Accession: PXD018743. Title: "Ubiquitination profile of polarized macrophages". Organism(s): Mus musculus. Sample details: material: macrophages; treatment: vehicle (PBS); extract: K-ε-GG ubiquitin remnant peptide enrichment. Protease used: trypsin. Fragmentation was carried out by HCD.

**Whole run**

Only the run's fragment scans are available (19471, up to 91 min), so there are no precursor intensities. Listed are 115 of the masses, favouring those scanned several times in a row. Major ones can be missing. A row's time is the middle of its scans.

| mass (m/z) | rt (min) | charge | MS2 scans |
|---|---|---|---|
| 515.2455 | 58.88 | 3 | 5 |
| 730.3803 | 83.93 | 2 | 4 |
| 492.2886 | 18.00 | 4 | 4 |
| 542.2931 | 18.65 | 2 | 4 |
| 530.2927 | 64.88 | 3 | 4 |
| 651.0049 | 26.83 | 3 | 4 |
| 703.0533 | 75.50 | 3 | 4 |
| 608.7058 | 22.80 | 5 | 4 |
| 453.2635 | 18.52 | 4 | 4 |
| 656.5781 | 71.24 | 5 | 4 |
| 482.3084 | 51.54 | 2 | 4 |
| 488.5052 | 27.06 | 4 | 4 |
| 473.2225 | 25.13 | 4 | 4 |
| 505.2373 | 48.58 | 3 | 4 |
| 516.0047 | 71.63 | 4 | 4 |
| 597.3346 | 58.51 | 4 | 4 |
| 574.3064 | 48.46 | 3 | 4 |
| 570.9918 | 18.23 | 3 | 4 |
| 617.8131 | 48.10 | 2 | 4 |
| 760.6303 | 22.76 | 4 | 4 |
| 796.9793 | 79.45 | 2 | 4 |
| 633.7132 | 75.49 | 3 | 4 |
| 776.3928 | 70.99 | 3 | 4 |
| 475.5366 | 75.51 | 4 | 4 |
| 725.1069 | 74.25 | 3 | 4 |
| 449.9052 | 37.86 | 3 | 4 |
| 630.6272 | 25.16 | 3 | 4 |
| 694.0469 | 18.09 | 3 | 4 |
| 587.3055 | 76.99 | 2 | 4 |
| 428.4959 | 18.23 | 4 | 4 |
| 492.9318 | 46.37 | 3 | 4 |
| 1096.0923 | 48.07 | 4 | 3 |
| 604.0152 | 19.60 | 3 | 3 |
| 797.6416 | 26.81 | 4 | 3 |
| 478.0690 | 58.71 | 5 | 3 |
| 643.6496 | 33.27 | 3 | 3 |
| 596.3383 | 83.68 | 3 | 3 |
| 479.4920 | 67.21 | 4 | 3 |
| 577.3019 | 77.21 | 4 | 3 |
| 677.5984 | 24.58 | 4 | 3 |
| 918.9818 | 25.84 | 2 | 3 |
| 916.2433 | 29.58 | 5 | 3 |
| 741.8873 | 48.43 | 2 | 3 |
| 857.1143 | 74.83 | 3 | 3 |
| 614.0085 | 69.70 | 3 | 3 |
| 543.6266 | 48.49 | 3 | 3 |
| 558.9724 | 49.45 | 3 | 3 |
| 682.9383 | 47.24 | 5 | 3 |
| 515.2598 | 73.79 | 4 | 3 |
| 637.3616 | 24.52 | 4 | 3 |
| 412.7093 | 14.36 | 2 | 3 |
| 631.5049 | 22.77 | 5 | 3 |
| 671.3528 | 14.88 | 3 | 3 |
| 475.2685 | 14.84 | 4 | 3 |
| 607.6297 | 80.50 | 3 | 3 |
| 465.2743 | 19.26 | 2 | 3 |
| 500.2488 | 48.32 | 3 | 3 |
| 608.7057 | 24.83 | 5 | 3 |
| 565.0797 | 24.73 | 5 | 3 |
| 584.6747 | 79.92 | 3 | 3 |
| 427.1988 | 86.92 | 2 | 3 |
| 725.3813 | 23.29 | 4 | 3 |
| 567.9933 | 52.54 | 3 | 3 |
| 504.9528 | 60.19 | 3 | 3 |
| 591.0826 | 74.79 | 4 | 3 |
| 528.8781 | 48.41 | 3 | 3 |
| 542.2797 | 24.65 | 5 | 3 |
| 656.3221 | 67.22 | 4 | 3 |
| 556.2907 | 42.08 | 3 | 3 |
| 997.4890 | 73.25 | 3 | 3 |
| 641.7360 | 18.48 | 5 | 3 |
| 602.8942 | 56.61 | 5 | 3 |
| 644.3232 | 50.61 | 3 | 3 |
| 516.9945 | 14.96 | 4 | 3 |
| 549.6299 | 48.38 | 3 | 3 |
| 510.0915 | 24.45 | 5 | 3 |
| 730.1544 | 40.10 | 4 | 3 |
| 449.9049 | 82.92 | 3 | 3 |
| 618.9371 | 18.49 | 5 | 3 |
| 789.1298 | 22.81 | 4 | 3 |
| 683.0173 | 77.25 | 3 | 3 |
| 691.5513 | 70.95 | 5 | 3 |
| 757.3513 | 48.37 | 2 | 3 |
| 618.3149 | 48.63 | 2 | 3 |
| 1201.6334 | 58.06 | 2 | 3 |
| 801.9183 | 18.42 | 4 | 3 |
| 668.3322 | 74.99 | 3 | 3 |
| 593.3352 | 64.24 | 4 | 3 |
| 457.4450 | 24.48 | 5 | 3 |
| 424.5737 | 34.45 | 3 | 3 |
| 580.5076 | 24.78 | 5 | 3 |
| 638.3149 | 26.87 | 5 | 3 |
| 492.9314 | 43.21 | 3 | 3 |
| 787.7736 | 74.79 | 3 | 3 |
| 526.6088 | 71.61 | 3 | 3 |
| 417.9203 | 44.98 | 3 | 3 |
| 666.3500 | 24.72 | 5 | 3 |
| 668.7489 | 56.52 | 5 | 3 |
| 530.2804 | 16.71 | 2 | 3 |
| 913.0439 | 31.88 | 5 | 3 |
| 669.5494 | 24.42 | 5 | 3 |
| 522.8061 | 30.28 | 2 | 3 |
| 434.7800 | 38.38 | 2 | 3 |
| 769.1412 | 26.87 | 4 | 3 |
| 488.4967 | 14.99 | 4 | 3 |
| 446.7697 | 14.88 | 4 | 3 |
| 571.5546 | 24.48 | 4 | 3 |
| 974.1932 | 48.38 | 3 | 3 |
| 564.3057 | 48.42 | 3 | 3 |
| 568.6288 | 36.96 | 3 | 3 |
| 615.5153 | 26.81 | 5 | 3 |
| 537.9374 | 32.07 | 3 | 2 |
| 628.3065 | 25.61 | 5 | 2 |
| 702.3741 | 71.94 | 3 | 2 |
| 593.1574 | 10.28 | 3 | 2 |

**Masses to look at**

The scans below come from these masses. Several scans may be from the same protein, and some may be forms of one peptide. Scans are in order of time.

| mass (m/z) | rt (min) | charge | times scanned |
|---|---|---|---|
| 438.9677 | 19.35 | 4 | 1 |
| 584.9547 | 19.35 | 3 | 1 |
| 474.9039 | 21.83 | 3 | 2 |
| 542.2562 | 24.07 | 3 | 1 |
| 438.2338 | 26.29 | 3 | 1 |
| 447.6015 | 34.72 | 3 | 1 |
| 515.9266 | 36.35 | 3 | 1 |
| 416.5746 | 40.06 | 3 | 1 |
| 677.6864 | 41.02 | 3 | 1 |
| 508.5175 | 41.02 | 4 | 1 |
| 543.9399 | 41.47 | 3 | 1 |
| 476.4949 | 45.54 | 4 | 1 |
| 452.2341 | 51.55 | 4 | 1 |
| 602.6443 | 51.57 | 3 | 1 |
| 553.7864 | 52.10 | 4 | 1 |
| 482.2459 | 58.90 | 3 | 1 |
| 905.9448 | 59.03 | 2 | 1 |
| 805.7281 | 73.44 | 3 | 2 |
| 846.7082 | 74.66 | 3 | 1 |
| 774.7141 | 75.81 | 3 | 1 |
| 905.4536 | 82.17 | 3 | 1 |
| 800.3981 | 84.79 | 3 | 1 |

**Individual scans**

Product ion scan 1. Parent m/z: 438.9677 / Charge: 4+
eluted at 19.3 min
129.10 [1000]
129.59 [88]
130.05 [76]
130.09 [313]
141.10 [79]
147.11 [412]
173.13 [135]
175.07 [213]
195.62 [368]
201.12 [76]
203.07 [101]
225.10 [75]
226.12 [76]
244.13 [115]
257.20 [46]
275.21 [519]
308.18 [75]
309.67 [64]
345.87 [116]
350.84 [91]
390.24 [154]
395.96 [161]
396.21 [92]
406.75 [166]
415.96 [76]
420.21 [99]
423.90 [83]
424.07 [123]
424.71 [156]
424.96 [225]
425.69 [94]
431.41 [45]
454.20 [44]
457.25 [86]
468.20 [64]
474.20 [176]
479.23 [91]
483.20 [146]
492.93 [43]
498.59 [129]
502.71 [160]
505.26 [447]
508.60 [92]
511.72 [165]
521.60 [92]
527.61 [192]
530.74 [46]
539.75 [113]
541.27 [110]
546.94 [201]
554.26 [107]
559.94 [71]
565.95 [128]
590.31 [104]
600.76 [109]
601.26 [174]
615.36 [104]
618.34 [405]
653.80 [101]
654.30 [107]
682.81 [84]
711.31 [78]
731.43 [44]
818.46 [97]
Identified fragments: y(1) +K 147.11; y(2) +K 275.21; y(3) +D 390.24; y(3)++ 195.62; y(4) +D 505.26; y(5) +L 618.34; y(5)++ 309.67; y(6) +L 731.43; y(7) +S 818.46; y(10)++ +HSH 590.31; b(2) +DS 203.07; b(5) +K[GG]EH 711.31; b(7)++ +SH 468.20; b(8)++ +S 511.72; y(1)-H2O 129.10; y(1)-NH3 130.09; y(2)-H2O 257.20; y(2)-NH3++ 129.59; y(4)-H2O++ 244.13; b(8)-H2O++ 502.71; a(2) 175.07; int(SL-CO) 173.13; int(SL) 201.12; int(HS) 225.10
Candidates, best first:
* DSK[GG]EHSHSLLDDKK - 99%
From: Regulator of G-protein signaling 1 (Rgs1, Q9JL25)

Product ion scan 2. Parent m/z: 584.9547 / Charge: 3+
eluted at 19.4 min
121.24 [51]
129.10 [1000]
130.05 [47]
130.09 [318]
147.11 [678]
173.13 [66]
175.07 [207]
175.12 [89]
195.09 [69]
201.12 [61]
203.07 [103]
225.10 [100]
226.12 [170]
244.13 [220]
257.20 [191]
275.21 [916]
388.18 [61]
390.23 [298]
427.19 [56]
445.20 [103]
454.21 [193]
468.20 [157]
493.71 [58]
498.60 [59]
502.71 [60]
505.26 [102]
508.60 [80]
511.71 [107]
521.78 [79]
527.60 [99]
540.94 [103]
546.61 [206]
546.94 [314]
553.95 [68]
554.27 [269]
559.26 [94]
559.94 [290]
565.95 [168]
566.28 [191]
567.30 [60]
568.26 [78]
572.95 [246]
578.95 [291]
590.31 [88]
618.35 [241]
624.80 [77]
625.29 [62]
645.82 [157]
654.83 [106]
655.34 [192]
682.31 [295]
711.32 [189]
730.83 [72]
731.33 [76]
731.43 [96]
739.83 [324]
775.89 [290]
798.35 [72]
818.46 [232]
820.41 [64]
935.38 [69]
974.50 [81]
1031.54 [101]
Same neutral mass as scan 1, at another charge and at about the same time. Shared peaks include that scan's y(1), y(2), y(3), y(4), y(5), y(6), y(7) and y(10)++.
Identified fragments: y(1) +K 147.11; y(2) +K 275.21; y(3) +D 390.23; y(4) +D 505.26; y(5) +L 618.35; y(6) +L 731.43; y(7) +S 818.46; y(9)++ +SH 521.78; y(10)++ +H 590.31; y(11)++ +E 654.83; y(12)++ +K[GG] 775.89; y(13)+++ +S 546.61; b(2) +DS 203.07; b(3) +K[GG] 445.20; b(6) +EHS 798.35; b(7)++ +H 468.20; b(8)++ +S 511.71; b(9)++ +L 568.26; b(10)++ +L 624.80; b(11)++ +D 682.31; b(12)++ +D 739.83; y(1)-H2O 129.10; y(1)-NH3 130.09; y(2)-H2O 257.20; y(4)-H2O++ 244.13; y(11)-H2O++ 645.82; b(3)-H2O 427.19; b(8)-H2O++ 502.71; b(9)-H2O++ 559.26; b(12)-H2O++ 730.83; b(12)-NH3++ 731.33; a(2) 175.07; parent-H2O+++ 578.95; int(SL-CO) 173.13; int(SL) 201.12; int(HS) 225.10
Candidates, best first:
* DSK[GG]EHSHSLLDDKK - 99%
From: Regulator of G-protein signaling 1 (Rgs1, Q9JL25)

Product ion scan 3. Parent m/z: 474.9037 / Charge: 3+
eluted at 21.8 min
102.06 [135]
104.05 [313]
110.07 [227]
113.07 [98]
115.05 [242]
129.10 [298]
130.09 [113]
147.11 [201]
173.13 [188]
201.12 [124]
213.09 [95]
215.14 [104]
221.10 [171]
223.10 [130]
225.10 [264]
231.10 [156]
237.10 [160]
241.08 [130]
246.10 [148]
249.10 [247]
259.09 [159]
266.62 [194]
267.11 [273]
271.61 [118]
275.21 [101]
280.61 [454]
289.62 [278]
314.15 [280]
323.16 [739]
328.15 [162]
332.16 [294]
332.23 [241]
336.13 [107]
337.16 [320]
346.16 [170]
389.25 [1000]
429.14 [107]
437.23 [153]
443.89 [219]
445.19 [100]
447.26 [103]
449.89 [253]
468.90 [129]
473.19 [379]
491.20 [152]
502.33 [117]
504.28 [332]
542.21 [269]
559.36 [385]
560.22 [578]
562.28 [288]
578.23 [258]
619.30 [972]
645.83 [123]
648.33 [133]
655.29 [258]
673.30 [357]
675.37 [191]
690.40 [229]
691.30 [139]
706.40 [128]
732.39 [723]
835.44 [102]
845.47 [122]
Identified fragments: y(1) +K 147.11; y(2) +K[GG] 389.25; y(3) +D 504.28; y(4) +D 619.30; y(5) +L 732.39; y(6) +L 845.47; b(2) +EH 267.11; b(4) +SH 491.20; b(4)++ 246.10; b(5) +S 578.23; b(5)++ 289.62; b(6)++ +L 346.16; y(1)-H2O 129.10; y(1)-NH3 130.09; b(2)-H2O 249.10; b(3)-H2O 336.13; b(4)-H2O 473.19; b(4)-H2O++ 237.10; b(5)-H2O 560.22; b(5)-H2O++ 280.61; b(6)-H2O 673.30; b(6)-H2O++ 337.16; a(1) 102.06; parent-H2O+++ 468.90; int(SL-CO) 173.13; int(SL) 201.12; int(HS) 225.10; immonium H 110.07
Candidates, best first:
* EHSHSLLDDK[GG]K - 99%
From: Regulator of G-protein signaling 1 (Rgs1, Q9JL25)

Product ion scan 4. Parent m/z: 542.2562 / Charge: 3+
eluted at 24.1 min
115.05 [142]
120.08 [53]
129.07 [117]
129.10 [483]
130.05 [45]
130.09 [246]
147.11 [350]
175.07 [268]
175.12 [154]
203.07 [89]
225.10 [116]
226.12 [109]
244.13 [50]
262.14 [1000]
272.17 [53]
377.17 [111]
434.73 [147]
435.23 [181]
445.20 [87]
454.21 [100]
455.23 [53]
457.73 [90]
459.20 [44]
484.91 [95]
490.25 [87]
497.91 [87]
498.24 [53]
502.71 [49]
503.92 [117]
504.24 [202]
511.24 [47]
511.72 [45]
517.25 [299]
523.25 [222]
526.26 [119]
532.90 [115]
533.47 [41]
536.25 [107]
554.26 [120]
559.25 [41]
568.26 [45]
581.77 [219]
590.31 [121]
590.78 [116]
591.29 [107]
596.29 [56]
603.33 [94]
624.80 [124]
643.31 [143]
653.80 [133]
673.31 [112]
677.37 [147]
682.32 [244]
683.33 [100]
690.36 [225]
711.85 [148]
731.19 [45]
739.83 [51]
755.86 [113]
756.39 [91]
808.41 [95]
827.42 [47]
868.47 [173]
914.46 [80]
Relative to scan 1, the neutral mass is about 128.09 Da lighter. Recurring here: scan 1's b(2), b(8)++ and y(1). Shifted by that mass: that scan's y(3) to 262.14 (y(2) here), y(4) to 377.17 (y(3) here), y(5) to 490.25 (y(4) here), y(6) to 603.33 (y(5) here), y(7) to 690.36 (y(6) here).
Identified fragments: y(1) +K 147.11; y(2) +D 262.14; y(3) +D 377.17; y(4) +L 490.25; y(5) +L 603.33; y(6) +S 690.36; y(7) +H 827.42; y(8) +S 914.46; y(8)++ 457.73; y(9)++ +H 526.26; y(10)++ +E 590.78; y(11)++ +K[GG] 711.85; y(12)+++ +S 503.92; b(2) +DS 203.07; b(3) +K[GG] 445.20; b(8)++ 511.72; b(9)++ +L 568.26; b(10)++ +L 624.80; b(11)++ +D 682.32; b(12)++ +D 739.83; y(1)-H2O 129.10; y(1)-NH3 130.09; y(2)-H2O 244.13; y(10)-H2O++ 581.77; b(7)-H2O++ 459.20; b(8)-H2O++ 502.71; b(9)-H2O++ 559.25; b(11)-H2O++ 673.31; a(2) 175.07; parent-H2O+++ 536.25; int(HS) 225.10
Candidates, best first:
* DSK[GG]EHSHSLLDDK - 99%
From: Regulator of G-protein signaling 1 (Rgs1, Q9JL25)

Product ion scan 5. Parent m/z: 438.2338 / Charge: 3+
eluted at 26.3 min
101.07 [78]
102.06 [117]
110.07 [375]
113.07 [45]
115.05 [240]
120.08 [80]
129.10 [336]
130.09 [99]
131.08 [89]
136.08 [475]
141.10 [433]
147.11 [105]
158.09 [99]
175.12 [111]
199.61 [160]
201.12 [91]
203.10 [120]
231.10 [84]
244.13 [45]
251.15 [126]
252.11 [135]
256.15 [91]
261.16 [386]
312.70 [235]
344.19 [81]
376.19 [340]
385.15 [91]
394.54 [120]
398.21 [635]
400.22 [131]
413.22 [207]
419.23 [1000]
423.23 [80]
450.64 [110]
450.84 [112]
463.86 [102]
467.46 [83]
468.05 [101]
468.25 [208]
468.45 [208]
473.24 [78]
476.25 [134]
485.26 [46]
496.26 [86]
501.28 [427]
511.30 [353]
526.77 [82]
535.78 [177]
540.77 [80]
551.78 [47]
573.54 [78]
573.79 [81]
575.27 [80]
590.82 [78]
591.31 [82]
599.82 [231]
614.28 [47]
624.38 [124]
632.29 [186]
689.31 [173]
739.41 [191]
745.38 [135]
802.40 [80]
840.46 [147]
Identified fragments: y(1) +K 147.11; y(2) +N 261.16; y(2)++ 131.08; y(3) +H 398.21; y(3)++ 199.61; y(4) +L 511.30; y(4)++ 256.15; y(5) +L 624.38; y(5)++ 312.70; y(6) +D 739.41; y(7) +T 840.46; y(8)++ +E 485.26; y(9)++ +T 535.78; b(2) +K[GG]T 344.19; b(3) +E 473.24; b(5) +TD 689.31; b(6) +L 802.40; b(8)++ +LH 526.77; y(1)-H2O 129.10; y(1)-NH3 130.09; y(2)-NH3 244.13; y(8)-H2O++ 476.25; immonium E 102.06; immonium H 110.07
Candidates, best first:
* K[GG]TETDLLHNK - 99%
From: Regulator of G-protein signaling 1 (Rgs1, Q9JL25)

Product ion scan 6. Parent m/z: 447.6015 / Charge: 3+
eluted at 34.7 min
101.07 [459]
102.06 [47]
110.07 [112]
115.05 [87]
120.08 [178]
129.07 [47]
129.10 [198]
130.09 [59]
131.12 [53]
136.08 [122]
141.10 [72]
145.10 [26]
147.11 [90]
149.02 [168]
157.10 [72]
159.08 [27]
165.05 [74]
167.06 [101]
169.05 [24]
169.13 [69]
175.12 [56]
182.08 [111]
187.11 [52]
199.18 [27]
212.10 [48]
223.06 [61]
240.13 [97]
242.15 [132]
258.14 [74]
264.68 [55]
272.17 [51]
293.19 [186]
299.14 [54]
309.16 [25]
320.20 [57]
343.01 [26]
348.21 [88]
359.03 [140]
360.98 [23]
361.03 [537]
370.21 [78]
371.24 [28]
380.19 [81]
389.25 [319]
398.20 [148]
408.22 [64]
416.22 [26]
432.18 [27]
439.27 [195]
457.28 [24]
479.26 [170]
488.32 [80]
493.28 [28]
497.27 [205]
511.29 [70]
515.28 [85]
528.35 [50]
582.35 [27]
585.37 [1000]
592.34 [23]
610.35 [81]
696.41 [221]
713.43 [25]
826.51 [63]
Identified fragments: y(1) +K 147.11; y(2) +K[GG] 389.25; y(3) +V 488.32; y(4) +P 585.37; y(4)++ 293.19; y(5) +Q 713.43; y(6) +L 826.51; b(2) +VG 157.10; b(3) +T 258.14; b(5) +AS 416.22; b(6) +V 515.28; y(1)-NH3 130.09; y(2)-H2O 371.24; y(5)-NH3 696.41; b(3)-H2O 240.13; b(5)-H2O 398.20; b(6)-H2O 497.27; b(7)-H2O 610.35; a(2) 129.10; int(GT) 159.08; int(SV) 187.11; int(LQ) 242.15; int(PVK[GG]) 439.27; immonium Q 101.07
Candidates, best first:
* VGTASVLQPVK[GG]K - 99%
From: Transcriptional regulator QRICH1 (Qrich1, Q3UA37)

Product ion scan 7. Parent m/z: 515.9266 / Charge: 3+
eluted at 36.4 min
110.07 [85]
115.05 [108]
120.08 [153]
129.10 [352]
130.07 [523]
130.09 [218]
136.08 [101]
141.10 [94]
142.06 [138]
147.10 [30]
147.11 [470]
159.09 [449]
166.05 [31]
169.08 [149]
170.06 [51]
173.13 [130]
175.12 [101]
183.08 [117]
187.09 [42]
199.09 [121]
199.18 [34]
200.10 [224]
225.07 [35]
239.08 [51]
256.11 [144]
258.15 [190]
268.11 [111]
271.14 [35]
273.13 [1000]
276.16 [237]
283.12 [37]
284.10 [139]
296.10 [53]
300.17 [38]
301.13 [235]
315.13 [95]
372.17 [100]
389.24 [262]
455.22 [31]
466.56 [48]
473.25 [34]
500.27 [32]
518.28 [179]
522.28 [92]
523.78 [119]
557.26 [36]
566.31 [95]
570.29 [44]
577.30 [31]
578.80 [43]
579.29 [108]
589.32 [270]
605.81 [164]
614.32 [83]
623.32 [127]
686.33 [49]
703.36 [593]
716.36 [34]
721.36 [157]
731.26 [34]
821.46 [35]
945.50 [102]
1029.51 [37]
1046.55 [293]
Identified fragments: y(1) +K 147.11; y(2) +E 276.16; y(3) +L 389.24; y(4) +E 518.28; y(5) +A 589.32; y(6) +N 703.36; y(7) +K[GG] 945.50; y(7)++ 473.25; y(8) +T 1046.55; y(8)++ 523.78; y(10)++ +AQ 623.32; y(11)++ +W 716.36; b(2) +NW 301.13; b(3) +A 372.17; y(1)-H2O 129.10; y(1)-NH3 130.09; y(2)-H2O 258.15; y(4)-H2O 500.27; y(6)-NH3 686.33; y(8)-NH3 1029.51; y(9)-H2O++ 578.80; y(9)-NH3++ 579.29; y(10)-H2O++ 614.32; b(2)-H2O 283.12; b(2)-NH3 284.10; a(2) 273.13; int(AQ) 200.10; int(NAE) 315.13; immonium W 159.09
Candidates, best first:
* NWAQTK[GG]NAELEK - 99%
From: Transcriptional regulator QRICH1 (Qrich1, Q3UA37)

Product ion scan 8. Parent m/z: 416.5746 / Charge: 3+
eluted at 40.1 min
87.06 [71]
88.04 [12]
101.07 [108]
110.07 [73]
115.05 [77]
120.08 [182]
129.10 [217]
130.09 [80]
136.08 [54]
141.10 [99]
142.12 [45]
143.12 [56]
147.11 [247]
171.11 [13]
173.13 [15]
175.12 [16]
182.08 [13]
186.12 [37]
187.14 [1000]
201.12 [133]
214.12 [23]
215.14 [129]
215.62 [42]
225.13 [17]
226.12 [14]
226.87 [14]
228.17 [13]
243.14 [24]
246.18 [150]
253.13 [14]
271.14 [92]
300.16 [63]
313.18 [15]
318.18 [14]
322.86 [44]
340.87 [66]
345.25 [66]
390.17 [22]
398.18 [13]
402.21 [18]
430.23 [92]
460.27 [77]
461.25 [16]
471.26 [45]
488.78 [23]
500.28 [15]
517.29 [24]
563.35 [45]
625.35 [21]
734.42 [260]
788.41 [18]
Identified fragments: y(1) +K 147.11; y(2) +V 246.18; y(3) +V 345.25; y(3)++ 173.13; y(5) +FA 563.35; y(7) +GN 734.42; y(8)++ +K[GG] 488.78; y(9)++ +G 517.29; b(2) +TL 215.14; y(1)-H2O 129.10; y(1)-NH3 130.09; y(2)-H2O 228.17; a(2) 187.14; int(LG-CO) 143.12; int(LG) 171.11; int(GK[GG]) 300.16; int(FAV) 318.18; int(GNFA) 390.17; immonium N 87.06; immonium F 120.08
Candidates, best first:
* TLGK[GG]GNFAVVK - 70%
* TIGK[GG]GNFAVVK - 30%
From: Serine/threonine-protein kinase SIK2 (Sik2, Q8CFH6) (or a close relative)

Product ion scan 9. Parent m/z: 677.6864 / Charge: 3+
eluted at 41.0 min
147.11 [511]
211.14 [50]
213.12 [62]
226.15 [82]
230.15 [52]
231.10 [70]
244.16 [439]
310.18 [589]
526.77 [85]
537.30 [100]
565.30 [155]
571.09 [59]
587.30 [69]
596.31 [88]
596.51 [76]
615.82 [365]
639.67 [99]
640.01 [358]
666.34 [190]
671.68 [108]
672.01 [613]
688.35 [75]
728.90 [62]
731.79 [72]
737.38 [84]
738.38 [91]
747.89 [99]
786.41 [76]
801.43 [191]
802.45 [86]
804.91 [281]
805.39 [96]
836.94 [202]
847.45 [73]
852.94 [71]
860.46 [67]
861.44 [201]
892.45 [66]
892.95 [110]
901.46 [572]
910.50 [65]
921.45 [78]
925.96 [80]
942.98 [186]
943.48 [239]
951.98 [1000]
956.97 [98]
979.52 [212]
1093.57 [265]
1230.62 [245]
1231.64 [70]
Identified fragments: y(1) +K 147.11; y(2) +Y 310.18; y(4) +NI 537.30; y(5) +E 666.34; y(6) +A 737.38; y(7) +K[GG] 979.52; y(8) +N 1093.57; y(9) +H 1230.62; y(9)++ 615.82; y(11)++ +LL 728.90; y(12)++ +D 786.41; y(13)++ +T 836.94; y(14)++ +E 901.46; y(15)++ +T 951.98; b(2) +KT 230.15; b(6) 688.35; b(7) +L 801.43; b(9)++ +HN 526.77; b(12)++ +K[GG]AE 747.89; b(13)++ +N 804.91; b(14)++ +I 861.44; b(15)++ +Y 942.98; y(14)-H2O++ 892.45; y(14)-NH3++ 892.95; b(2)-NH3 213.12; b(14)-NH3++ 852.94; parent-H2O+++ 671.68; parent-NH3+++ 672.01; int(TE) 231.10; b(15)++ iso1 943.48
Candidates, best first:
* KTETDLLHNK[GG]AENIYK - 99%
From: Regulator of G-protein signaling 1 (Rgs1, Q9JL25)

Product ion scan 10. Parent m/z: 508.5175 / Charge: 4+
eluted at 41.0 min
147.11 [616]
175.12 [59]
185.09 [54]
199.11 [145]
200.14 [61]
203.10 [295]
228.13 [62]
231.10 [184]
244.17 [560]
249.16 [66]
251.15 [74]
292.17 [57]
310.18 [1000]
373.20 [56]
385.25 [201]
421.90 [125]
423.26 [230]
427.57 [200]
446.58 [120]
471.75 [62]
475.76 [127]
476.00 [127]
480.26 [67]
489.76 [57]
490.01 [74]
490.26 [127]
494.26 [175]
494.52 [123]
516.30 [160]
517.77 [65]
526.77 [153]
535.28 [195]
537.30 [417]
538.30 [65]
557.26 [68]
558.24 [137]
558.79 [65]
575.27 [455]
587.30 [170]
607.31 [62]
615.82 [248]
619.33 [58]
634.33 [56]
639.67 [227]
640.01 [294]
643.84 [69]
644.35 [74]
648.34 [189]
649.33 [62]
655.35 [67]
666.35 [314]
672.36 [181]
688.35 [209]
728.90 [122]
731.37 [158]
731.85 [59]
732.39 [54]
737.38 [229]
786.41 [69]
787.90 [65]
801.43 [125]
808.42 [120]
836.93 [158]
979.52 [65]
Same neutral mass as scan 9, at another charge and at about the same time. The peaks in common include that scan's y(4), y(5), y(6), y(7), y(9)++, y(11)++, y(12)++ and y(13)++.
Identified fragments: y(1) +K 147.11; y(2) +Y 310.18; y(3) +I 423.26; y(4) +N 537.30; y(5) +E 666.35; y(6) +A 737.38; y(7) +K[GG] 979.52; y(7)++ 490.26; y(9)++ +HN 615.82; y(10)++ +L 672.36; y(11)++ +L 728.90; y(12)++ +D 786.41; y(13)++ +T 836.93; b(5) 575.27; b(6) +L 688.35; b(7) +L 801.43; b(9)++ +HN 526.77; y(2)-H2O 292.17; y(5)-H2O 648.34; y(5)-NH3 649.33; b(5)-H2O 557.26; b(5)-NH3 558.24; b(9)-H2O++ 517.77; int(NI-CO) 200.14; int(TE-CO) 203.10; int(NI) 228.13; int(TE) 231.10; int(LH) 251.15
Candidates, best first:
* KTETDLLHNK[GG]AENIYK - 99%
From: Regulator of G-protein signaling 1 (Rgs1, Q9JL25)

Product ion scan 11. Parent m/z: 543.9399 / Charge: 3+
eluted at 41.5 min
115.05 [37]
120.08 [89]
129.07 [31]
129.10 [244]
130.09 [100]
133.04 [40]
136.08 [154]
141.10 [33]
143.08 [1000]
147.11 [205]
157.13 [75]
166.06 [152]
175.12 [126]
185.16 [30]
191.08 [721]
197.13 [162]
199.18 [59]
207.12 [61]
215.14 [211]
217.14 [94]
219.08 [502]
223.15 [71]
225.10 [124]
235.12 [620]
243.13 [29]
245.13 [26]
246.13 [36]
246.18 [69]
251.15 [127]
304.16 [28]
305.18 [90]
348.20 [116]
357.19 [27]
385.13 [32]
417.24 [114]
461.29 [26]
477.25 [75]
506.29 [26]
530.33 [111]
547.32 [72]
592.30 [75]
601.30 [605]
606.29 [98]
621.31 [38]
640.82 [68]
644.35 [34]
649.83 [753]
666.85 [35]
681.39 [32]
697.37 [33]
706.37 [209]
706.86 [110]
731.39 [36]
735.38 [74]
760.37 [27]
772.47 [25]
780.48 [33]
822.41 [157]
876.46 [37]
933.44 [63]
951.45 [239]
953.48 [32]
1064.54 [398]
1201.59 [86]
Identified fragments: y(1) +K 147.11; y(3) +SA 305.18; y(4) +K[GG] 547.32; y(6) +GM 735.38; y(7) +S 822.41; y(8) +E 951.45; y(9) +L 1064.54; y(10) +H 1201.59; y(10)++ 601.30; y(11)++ +P 649.83; y(12)++ +I 706.37; b(2) +SM 219.08; y(1)-H2O 129.10; y(1)-NH3 130.09; y(8)-H2O 933.44; y(10)-H2O++ 592.30; y(11)-H2O++ 640.82; y(12)-H2O++ 697.37; a(2) 191.08; int(PH-CO) 207.12; int(LE-CO) 215.14; int(MI-CO) 217.14; int(HL-CO) 223.15; int(PH) 235.12; int(LE) 243.13; int(MI) 245.13; int(HL) 251.15; int(IPH) 348.20; int(IPHL) 461.29; int(PHLE) 477.25
Candidates, best first:
* SMIPHLESGMK[GG]SAK - 99%
From: Regulator of G-protein signaling 1 (Rgs1, Q9JL25)

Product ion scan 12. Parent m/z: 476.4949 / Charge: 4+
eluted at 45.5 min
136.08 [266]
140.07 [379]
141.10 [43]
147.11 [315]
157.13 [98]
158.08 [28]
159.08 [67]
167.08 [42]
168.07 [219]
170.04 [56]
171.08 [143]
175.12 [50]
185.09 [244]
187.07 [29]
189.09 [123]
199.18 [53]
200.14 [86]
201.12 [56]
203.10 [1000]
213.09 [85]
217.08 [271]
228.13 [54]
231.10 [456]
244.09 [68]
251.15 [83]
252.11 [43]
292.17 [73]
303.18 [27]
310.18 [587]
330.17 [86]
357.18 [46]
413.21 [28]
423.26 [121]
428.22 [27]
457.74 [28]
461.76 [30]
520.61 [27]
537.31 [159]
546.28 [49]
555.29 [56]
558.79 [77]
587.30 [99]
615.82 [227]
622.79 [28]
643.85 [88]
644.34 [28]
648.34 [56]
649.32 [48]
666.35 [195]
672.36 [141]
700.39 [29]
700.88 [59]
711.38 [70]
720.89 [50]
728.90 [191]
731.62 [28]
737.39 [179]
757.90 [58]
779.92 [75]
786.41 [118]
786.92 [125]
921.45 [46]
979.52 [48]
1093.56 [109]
Relative to scan 9, the neutral mass is about 128.09 Da lighter. Recurring here: scan 9's y(4), y(5), y(6), y(7), y(8), y(9)++, y(11)++ and y(12)++.
Identified fragments: y(1) +K 147.11; y(2) +Y 310.18; y(3) +I 423.26; y(4) +N 537.31; y(5) +E 666.35; y(6) +A 737.39; y(7) +K[GG] 979.52; y(8) +N 1093.56; y(9)++ +H 615.82; y(10)++ +L 672.36; y(11)++ +L 728.90; y(12)++ +D 786.41; b(2) +TE 231.10; y(2)-H2O 292.17; y(5)-H2O 648.34; y(5)-NH3 649.32; b(2)-H2O 213.09; a(2) 203.10; int(TD-CO) 189.09; int(NI-CO) 200.14; int(TD) 217.08; int(NI) 228.13; int(EN) 244.09; int(LH) 251.15; int(HN) 252.11; int(TDL) 330.17; int(ENI) 357.18; immonium Y 136.08; y(12)++ iso1 786.92
Candidates, best first:
* TETDLLHNK[GG]AENIYK - 99%
From: Regulator of G-protein signaling 1 (Rgs1, Q9JL25)

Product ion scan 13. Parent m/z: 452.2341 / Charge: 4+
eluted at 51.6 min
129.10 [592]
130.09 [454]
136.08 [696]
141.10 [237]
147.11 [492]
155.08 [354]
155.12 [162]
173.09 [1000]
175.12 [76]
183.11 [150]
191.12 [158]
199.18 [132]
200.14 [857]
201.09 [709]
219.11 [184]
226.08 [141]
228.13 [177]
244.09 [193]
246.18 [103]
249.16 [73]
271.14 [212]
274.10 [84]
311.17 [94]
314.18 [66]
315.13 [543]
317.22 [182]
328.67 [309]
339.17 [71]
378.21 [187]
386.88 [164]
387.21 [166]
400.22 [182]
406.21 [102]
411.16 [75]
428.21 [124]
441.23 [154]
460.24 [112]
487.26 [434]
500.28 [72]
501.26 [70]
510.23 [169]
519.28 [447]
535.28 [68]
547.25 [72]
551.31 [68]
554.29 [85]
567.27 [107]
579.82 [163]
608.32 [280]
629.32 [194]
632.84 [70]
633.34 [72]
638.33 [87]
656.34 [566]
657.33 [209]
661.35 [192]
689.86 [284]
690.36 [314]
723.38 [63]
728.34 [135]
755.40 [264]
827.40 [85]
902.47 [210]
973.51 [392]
Identified fragments: y(1) +K 147.11; y(2) +V 246.18; y(3) +A 317.22; y(5) +SD 519.28; y(6) +H 656.34; y(6)++ 328.67; y(7) +V 755.40; y(7)++ 378.21; y(8) +F 902.47; y(9) +A 973.51; y(9)++ 487.26; y(10)++ +K[GG] 608.32; y(11)++ +Y 689.86; y(11)+++ 460.24; b(2) +AE 201.09; b(3) +N 315.13; b(4) +I 428.21; y(1)-H2O 129.10; y(1)-NH3 130.09; y(5)-H2O 501.26; y(6)-H2O 638.33; a(2) 173.09; a(4) 400.22; int(AF-CO) 191.12; int(NI-CO) 200.14; int(AF) 219.11; int(EN-H2O) 226.08; int(NI) 228.13; int(EN) 244.09; int(SDA) 274.10; int(K[GG]A) 314.18; int(YK[GG]) 406.21; int(HSDA) 411.16; int(NIYK[GG]) 633.34; immonium Y 136.08; y(11)++ iso1 690.36
Candidates, best first:
* AENIYK[GG]AFVHSDAVK - 99%
From: Regulator of G-protein signaling 1 (Rgs1, Q9JL25)

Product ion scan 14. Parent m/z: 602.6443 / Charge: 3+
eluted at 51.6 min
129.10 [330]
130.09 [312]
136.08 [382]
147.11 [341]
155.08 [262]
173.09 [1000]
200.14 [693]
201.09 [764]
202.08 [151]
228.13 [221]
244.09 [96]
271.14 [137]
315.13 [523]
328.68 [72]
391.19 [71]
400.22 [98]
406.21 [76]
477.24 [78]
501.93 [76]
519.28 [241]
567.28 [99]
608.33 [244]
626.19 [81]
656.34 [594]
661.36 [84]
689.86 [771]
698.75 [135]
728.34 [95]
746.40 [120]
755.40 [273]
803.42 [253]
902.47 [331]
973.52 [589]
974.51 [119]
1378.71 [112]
Same neutral mass as scan 13, at another charge and at about the same time. Shared peaks include scan 13's y(5), y(6), y(6)++, y(7), y(8), y(9), y(10)++ and y(11)++.
Identified fragments: y(1) +K 147.11; y(5) 519.28; y(6) +H 656.34; y(6)++ 328.68; y(7) +V 755.40; y(8) +F 902.47; y(9) +A 973.52; y(10)++ +K[GG] 608.33; y(11) +Y 1378.71; y(11)++ 689.86; y(12)++ +I 746.40; y(13)++ +N 803.42; b(2) +AE 201.09; b(3) +N 315.13; y(1)-H2O 129.10; y(1)-NH3 130.09; b(9)-NH3++ 567.28; a(2) 173.09; int(NI-CO) 200.14; int(NI) 228.13; int(EN) 244.09; int(YK[GG]) 406.21; int(YK[GG]A) 477.24; immonium Y 136.08
Candidates, best first:
* AENIYK[GG]AFVHSDAVK - 99%
From: Regulator of G-protein signaling 1 (Rgs1, Q9JL25)

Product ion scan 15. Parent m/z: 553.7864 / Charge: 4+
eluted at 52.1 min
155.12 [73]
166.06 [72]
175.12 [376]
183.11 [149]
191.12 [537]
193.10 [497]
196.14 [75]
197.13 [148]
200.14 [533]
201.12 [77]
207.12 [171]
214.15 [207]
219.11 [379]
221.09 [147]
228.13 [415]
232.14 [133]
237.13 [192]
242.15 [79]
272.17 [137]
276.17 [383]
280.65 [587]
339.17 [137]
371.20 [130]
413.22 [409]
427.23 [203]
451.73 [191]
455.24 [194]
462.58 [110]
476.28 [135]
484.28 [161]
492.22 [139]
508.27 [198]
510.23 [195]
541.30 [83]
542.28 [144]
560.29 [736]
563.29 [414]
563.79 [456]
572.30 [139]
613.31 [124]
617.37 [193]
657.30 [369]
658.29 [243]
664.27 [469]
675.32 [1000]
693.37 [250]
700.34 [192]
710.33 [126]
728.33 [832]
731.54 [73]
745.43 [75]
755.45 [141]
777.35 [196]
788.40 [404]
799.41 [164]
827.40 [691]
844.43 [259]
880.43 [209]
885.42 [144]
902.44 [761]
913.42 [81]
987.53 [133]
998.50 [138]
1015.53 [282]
Identified fragments: y(1) +R 175.12; y(2) +T 276.17; y(3) +H 413.22; y(3)++ 207.12; y(4) +F 560.29; y(4)++ 280.65; y(5) +D 675.32; y(6) +I 788.40; y(7) +N 902.44; y(7)++ 451.73; y(8) +I 1015.53; y(8)++ 508.27; y(9)++ +Q 572.30; y(10)++ +K[GG] 693.37; y(10)+++ 462.58; b(2) +AF 219.11; b(4) +VH 455.24; b(6) +SD 657.30; b(7) +A 728.33; b(8) +V 827.40; y(5)-NH3 658.29; y(7)-NH3 885.42; y(8)-NH3 998.50; y(9)-H2O++ 563.29; y(9)-NH3++ 563.79; b(7)-H2O 710.33; a(2) 191.12; a(7) 700.34; a(8) 799.41; int(IN-CO) 200.14; int(QI-CO) 214.15; int(IN) 228.13; int(VH) 237.13; int(QI) 242.15; int(K[GG]Q) 371.20
Candidates, best first:
* AFVHSDAVK[GG]QINIDFHTR - 99%
From: Regulator of G-protein signaling 1 (Rgs1, Q9JL25)

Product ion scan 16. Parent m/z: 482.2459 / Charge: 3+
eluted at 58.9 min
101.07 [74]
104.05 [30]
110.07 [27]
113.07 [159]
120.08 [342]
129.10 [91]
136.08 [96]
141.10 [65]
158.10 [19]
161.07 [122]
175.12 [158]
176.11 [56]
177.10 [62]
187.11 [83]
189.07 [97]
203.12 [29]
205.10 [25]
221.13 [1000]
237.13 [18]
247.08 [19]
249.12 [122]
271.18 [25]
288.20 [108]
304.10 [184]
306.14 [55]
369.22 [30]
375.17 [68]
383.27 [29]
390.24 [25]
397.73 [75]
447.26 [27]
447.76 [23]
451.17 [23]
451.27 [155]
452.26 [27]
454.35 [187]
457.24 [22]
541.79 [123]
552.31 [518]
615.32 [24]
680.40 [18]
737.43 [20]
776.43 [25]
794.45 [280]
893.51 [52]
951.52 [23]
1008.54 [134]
Identified fragments: y(1) +R 175.12; y(2) +L 288.20; y(3) +Y 451.27; y(4) +T 552.31; y(5) +K[GG] 794.45; y(5)++ 397.73; y(6)++ +V 447.26; y(7) +D 1008.54; b(2) +TF 249.12; b(3) +G 306.14; y(2)-NH3 271.18; a(2) 221.13; int(GM-CO) 161.07; int(FG-CO) 177.10; int(GM) 189.07; int(FG) 205.10; int(MD) 247.08; int(GMD) 304.10; int(FGMD) 451.17; int(DVK[GG]) 457.24; immonium M 104.05; immonium F 120.08; immonium Y 136.08
Candidates, best first:
* TFGMDVK[GG]TYLR - 99%
From: Regulator of G-protein signaling 1 (Rgs1, Q9JL25)

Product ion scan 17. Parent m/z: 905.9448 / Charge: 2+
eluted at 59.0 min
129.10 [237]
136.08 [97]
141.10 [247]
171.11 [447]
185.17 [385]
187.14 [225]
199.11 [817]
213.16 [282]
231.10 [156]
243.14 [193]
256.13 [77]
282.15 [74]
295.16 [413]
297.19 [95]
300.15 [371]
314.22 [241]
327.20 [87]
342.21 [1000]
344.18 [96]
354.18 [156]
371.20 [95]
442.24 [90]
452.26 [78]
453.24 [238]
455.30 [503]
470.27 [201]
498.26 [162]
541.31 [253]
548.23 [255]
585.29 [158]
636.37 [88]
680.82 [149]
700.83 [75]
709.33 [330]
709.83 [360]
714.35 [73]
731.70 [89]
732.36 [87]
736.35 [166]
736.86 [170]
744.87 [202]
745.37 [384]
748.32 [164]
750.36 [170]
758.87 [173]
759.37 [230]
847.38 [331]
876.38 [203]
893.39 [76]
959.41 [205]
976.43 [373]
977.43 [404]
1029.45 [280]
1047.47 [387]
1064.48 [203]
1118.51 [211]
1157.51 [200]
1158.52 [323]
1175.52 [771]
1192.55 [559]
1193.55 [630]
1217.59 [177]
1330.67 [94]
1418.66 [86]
Identified fragments: y(2) +IY 295.16; y(4) +K[GG]V 636.37; b(2) +TP 199.11; b(3) +T 300.15; b(5) +PT 498.26; b(6) +S 585.29; b(7) +F 732.36; b(8) +D 847.38; b(9) +E 976.43; b(10) +A 1047.47; b(11) +Q 1175.52; b(12)++ +K[GG] 709.33; b(13)++ +V 758.87; b(3)-H2O 282.15; b(7)-H2O 714.35; b(10)-H2O 1029.45; b(11)-H2O 1157.51; b(12)-NH3++ 700.83; b(13)-NH3++ 750.36; a(2) 171.11; int(AQK[GG]) 442.24; int(K[GG]VI) 455.30; int(QK[GG]V) 470.27; int(AQK[GG]V) 541.31; int(PTSFD) 548.23; immonium Y 136.08; b(12)++ iso1 709.83; b(13)++ iso1 759.37; b(9) iso1 977.43
Candidates, best first:
* TPTPTSFDEAQK[GG]VIY - 99%
From: Regulator of G-protein signaling 1 (Rgs1, Q9JL25)

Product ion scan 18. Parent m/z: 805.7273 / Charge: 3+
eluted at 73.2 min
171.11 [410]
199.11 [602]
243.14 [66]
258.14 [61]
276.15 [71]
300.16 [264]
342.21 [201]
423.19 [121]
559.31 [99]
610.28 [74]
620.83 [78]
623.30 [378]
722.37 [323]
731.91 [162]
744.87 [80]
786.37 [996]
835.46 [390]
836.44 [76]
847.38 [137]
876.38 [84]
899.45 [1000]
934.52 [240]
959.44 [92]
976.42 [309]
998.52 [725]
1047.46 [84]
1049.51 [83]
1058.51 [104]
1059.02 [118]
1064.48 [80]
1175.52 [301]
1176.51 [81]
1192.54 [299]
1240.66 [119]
Against scan 17, the neutral mass is about 604.29 Da heavier. The peaks in common include scan 17's b(2), b(3), b(8), b(9), b(10) and b(11). Shifted by that mass: that scan's y(2) to 899.45 (y(7) here), y(4) to 1240.66 (y(9) here).
Identified fragments: y(2) +EK 276.15; y(3) +M[Oxidation] 423.19; y(5) +SL 623.30; y(6) +Y 786.37; y(7) +I 899.45; y(8) +V 998.52; y(9) +K[GG] 1240.66; y(9)++ 620.83; y(17)++ 1058.51; b(2) +TP 199.11; b(3) +T 300.16; b(8) 847.38; b(9) +E 976.42; b(10) +A 1047.46; b(11) +Q 1175.52; y(2)-H2O 258.14; y(5)-CH4SO 559.31; y(6)-CH4SO 722.37; y(7)-CH4SO 835.46; y(8)-CH4SO 934.52; y(17)-H2O++ 1049.51; a(2) 171.11; int(K[GG]V) 342.21
Candidates, best first:
* TPTPTSFDEAQK[GG]VIYSLM[Oxidation]EK - 99%
From: Regulator of G-protein signaling 1 (Rgs1, Q9JL25)

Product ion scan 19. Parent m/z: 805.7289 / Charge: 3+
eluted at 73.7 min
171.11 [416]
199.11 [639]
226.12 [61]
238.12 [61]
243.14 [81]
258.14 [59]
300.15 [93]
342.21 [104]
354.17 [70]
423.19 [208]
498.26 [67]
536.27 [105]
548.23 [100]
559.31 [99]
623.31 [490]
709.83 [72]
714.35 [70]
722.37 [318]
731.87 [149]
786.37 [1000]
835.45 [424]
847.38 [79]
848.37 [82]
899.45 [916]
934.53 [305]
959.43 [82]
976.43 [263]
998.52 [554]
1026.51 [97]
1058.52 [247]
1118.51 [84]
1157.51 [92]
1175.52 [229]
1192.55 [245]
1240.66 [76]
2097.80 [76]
Same precursor as scan 18. Shared peaks include that scan's b(11), y(3), y(5), y(6), y(7), y(8), y(9) and y(17)++.
Identified fragments: y(3) +M[Oxidation]EK 423.19; y(4) +L 536.27; y(5) +S 623.31; y(6) +Y 786.37; y(7) +I 899.45; y(8) +V 998.52; y(9) +K[GG] 1240.66; y(17)++ 1058.52; b(2) +TP 199.11; b(3) +T 300.15; b(5) +PT 498.26; b(8) +SFD 847.38; b(9) +E 976.43; b(11) +AQ 1175.52; y(2)-H2O 258.14; y(5)-CH4SO 559.31; y(6)-CH4SO 722.37; y(7)-CH4SO 835.45; y(8)-CH4SO 934.53; y(17)-CH4SO++ 1026.51; b(7)-H2O 714.35; b(11)-H2O 1157.51; a(2) 171.11; int(K[GG]V) 342.21; int(PTSFD) 548.23; b(8) iso1 848.37
Candidates, best first:
* TPTPTSFDEAQK[GG]VIYSLM[Oxidation]EK - 99%
From: Regulator of G-protein signaling 1 (Rgs1, Q9JL25)

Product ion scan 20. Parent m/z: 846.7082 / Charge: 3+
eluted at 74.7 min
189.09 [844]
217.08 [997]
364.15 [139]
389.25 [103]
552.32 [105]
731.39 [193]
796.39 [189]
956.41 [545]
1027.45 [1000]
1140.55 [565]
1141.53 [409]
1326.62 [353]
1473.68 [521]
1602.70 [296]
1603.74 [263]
Identified fragments: y(2) +K[GG]K 389.25; y(3) +Y 552.32; y(5) +ED 796.39; y(6) +C[Carbamidomethyl] 956.41; y(7) +A 1027.45; y(8) +L 1140.55; y(9) +W 1326.62; y(10) +F 1473.68; y(11) +E 1602.70; b(2) +SE 217.08; b(3) +F 364.15; a(2) 189.09
Candidates, best first:
* SEFSEENIEFWLAC[Carbamidomethyl]EDYK[GG]K - 98%
From: Regulator of G-protein signaling 1 (Rgs1, Q9JL25)

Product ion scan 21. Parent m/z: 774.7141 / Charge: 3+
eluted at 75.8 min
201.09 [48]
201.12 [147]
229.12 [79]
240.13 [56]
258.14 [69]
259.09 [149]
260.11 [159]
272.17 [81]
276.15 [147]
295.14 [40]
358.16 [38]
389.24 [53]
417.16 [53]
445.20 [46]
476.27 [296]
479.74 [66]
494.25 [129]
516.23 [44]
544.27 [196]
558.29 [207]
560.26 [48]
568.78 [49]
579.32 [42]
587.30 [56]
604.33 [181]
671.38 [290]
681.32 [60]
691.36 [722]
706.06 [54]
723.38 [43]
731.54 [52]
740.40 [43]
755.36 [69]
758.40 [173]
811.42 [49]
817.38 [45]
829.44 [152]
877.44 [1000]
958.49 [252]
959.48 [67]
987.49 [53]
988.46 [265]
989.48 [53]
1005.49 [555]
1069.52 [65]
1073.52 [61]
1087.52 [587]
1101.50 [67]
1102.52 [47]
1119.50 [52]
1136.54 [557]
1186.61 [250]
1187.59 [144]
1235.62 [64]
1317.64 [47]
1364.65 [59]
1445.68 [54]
Identified fragments: y(2) +EK 276.15; y(3) +L 389.24; y(4) +S 476.27; y(5) +Q 604.33; y(6) +S 691.36; y(7) +W 877.44; y(8) +Q 1005.49; y(9) +M 1136.54; y(9)++ 568.78; y(10) +V 1235.62; y(11) +E 1364.65; b(3) +SK[GG]D 445.20; b(4) +I 558.29; b(5) +L 671.38; b(6) +S 758.40; b(7) +A 829.44; b(8) +E 958.49; b(8)++ 479.74; b(9) +E 1087.52; b(9)++ 544.27; b(10) +V 1186.61; b(11) +M 1317.64; b(12) +Q 1445.68; y(2)-H2O 258.14; y(5)-NH3 587.30; y(8)-H2O 987.49; y(8)-NH3 988.46; y(8)-H2O++ 494.25; y(9)-NH3 1119.50; y(9)-NH3++ 560.26; y(14)-H2O++ 817.38; b(6)-H2O 740.40; b(7)-H2O 811.42; b(9)-H2O 1069.52; int(AE) 201.09; int(LS) 201.12; int(DI) 229.12; int(EE) 259.09; int(MQ) 260.11; int(EEV) 358.16; int(SAEE) 417.16
Candidates, best first:
* SK[GG]DILSAEEVMQWSQSLEK - 99%
From: Regulator of G-protein signaling 1 (Rgs1, Q9JL25)

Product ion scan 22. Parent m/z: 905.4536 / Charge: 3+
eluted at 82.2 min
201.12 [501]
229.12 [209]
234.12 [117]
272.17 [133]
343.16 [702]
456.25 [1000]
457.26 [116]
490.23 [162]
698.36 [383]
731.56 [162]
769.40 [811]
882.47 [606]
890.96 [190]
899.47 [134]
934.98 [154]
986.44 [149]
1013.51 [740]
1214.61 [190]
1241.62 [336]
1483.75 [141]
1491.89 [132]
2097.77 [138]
Identified fragments: y(2) +PR 272.17; y(4) +PS 456.25; y(6) +NQ 698.36; y(7) +A 769.40; y(8) +L 882.47; y(9) +M 1013.51; y(11) +DI 1241.62; y(12) +K[GG] 1483.75; y(15)++ +PSL 890.96; b(2) +DL 229.12; b(3) +N 343.16; b(4) +F 490.23; a(2) 201.12
Candidates, best first:
* DLNFLEDSPSLK[GG]DIMLANQPSPR - 99%
From: Serine/threonine-protein kinase SIK2 (Sik2, Q8CFH6)

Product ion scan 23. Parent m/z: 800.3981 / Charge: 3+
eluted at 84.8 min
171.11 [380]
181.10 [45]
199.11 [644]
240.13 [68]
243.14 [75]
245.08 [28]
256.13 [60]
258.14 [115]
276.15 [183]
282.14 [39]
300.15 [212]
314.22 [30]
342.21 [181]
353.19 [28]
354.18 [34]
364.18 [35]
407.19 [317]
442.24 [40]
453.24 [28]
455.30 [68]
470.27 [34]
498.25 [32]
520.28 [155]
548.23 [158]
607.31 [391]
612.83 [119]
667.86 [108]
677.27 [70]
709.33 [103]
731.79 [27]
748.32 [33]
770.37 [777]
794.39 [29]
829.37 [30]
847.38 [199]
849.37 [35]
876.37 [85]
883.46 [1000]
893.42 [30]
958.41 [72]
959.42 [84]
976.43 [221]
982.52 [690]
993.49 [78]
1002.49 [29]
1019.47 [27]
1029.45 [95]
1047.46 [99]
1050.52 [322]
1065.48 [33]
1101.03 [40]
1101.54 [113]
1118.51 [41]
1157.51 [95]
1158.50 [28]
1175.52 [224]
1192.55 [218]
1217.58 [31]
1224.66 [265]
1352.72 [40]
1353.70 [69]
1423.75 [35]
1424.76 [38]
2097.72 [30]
Relative to scan 18, this peptide measures about 15.99 Da lighter. The peaks in common include scan 18's b(2), b(3), b(8), b(9), b(10), b(11) and y(2). Moved by the same mass: scan 18's y(3) to 407.19, y(5) to 607.31, y(6) to 770.37, y(7) to 883.46, y(8) to 982.52.
Identified fragments: y(2) +EK 276.15; y(3) +M 407.19; y(4) +L 520.28; y(5) +S 607.31; y(6) +Y 770.37; y(7) +I 883.46; y(7)++ 442.24; y(8) +V 982.52; y(9) +K[GG] 1224.66; y(9)++ 612.83; y(10) +Q 1352.72; y(11) +A 1423.75; y(17)++ 1050.52; y(18)++ +T 1101.03; b(2) +TP 199.11; b(3) +T 300.15; b(5) +PT 498.25; b(8) +SFD 847.38; b(9) +E 976.43; b(10) +A 1047.46; b(11) +Q 1175.52; b(12)++ +K[GG] 709.33; y(2)-H2O 258.14; y(10)-H2O++ 667.86; b(2)-H2O 181.10; b(3)-H2O 282.14; b(8)-H2O 829.37; b(9)-H2O 958.41; b(10)-H2O 1029.45; b(11)-H2O 1157.51; b(11)-NH3 1158.50; a(2) 171.11; a(10) 1019.47; parent-H2O+++ 794.39; int(DE) 245.08; int(K[GG]V-CO) 314.22; int(K[GG]V) 342.21; int(IYS) 364.18; int(K[GG]VI) 455.30; int(QK[GG]V) 470.27; int(PTSFD) 548.23; int(PTSFDE) 677.27; b(9)-H2O iso1 959.42; y(11) iso1 1424.76
Candidates, best first:
* TPTPTSFDEAQK[GG]VIYSLMEK - 99%
From: Regulator of G-protein signaling 1 (Rgs1, Q9JL25)

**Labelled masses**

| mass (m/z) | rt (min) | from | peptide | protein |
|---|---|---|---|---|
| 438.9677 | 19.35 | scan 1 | DSK[GG]EHSHSLLDDKK | Rgs1 |
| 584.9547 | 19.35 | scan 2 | DSK[GG]EHSHSLLDDKK | Rgs1 |
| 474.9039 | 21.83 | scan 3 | EHSHSLLDDK[GG]K | Rgs1 |
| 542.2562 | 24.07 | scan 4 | DSK[GG]EHSHSLLDDK | Rgs1 |
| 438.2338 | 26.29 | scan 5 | K[GG]TETDLLHNK | Rgs1 |
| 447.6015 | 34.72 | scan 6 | VGTASVLQPVK[GG]K | Qrich1 |
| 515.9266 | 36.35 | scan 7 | NWAQTK[GG]NAELEK | Qrich1 |
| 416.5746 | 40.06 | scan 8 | TLGK[GG]GNFAVVK (I or L uncertain) | Sik2 (or a close relative) |
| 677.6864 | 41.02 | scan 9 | KTETDLLHNK[GG]AENIYK | Rgs1 |
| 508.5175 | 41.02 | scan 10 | KTETDLLHNK[GG]AENIYK | Rgs1 |
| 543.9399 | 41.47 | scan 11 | SMIPHLESGMK[GG]SAK | Rgs1 |
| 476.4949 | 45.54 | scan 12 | TETDLLHNK[GG]AENIYK | Rgs1 |
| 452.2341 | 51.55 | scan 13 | AENIYK[GG]AFVHSDAVK | Rgs1 |
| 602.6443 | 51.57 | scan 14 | AENIYK[GG]AFVHSDAVK | Rgs1 |
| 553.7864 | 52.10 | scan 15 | AFVHSDAVK[GG]QINIDFHTR | Rgs1 |
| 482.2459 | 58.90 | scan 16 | TFGMDVK[GG]TYLR | Rgs1 |
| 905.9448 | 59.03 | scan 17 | TPTPTSFDEAQK[GG]VIY | Rgs1 |
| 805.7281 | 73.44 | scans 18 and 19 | TPTPTSFDEAQK[GG]VIYSLM[Oxidation]EK | Rgs1 |
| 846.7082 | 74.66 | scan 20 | SEFSEENIEFWLAC[Carbamidomethyl]EDYK[GG]K | Rgs1 |
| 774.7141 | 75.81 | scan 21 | SK[GG]DILSAEEVMQWSQSLEK | Rgs1 |
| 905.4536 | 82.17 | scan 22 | DLNFLEDSPSLK[GG]DIMLANQPSPR | Sik2 |
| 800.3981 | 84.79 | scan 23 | TPTPTSFDEAQK[GG]VIYSLMEK | Rgs1 |

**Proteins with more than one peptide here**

- Scans 1, 2, 3, 4, 5, 9, 10, 11, 12, 13, 14, 15, 16, 17, 18, 19, 20, 21 and 23: 14 peptides of Regulator of G-protein signaling 1 (Rgs1, Q9JL25). These scans cover residues 25-38, 45-88, 105-156 and 165-184 of its 209 residues.
- Scans 6 and 7: 2 peptides of Transcriptional regulator QRICH1 (Qrich1, Q3UA37). These scans cover residues 237-248 and 485-496 of its 777 residues.
- Scans 8 and 22: 2 peptides of Serine/threonine-protein kinase SIK2 (Sik2, Q8CFH6). These scans cover residues 25-35 and 525-547 of its 931 residues. 1 of the peptides could also come from a close relative.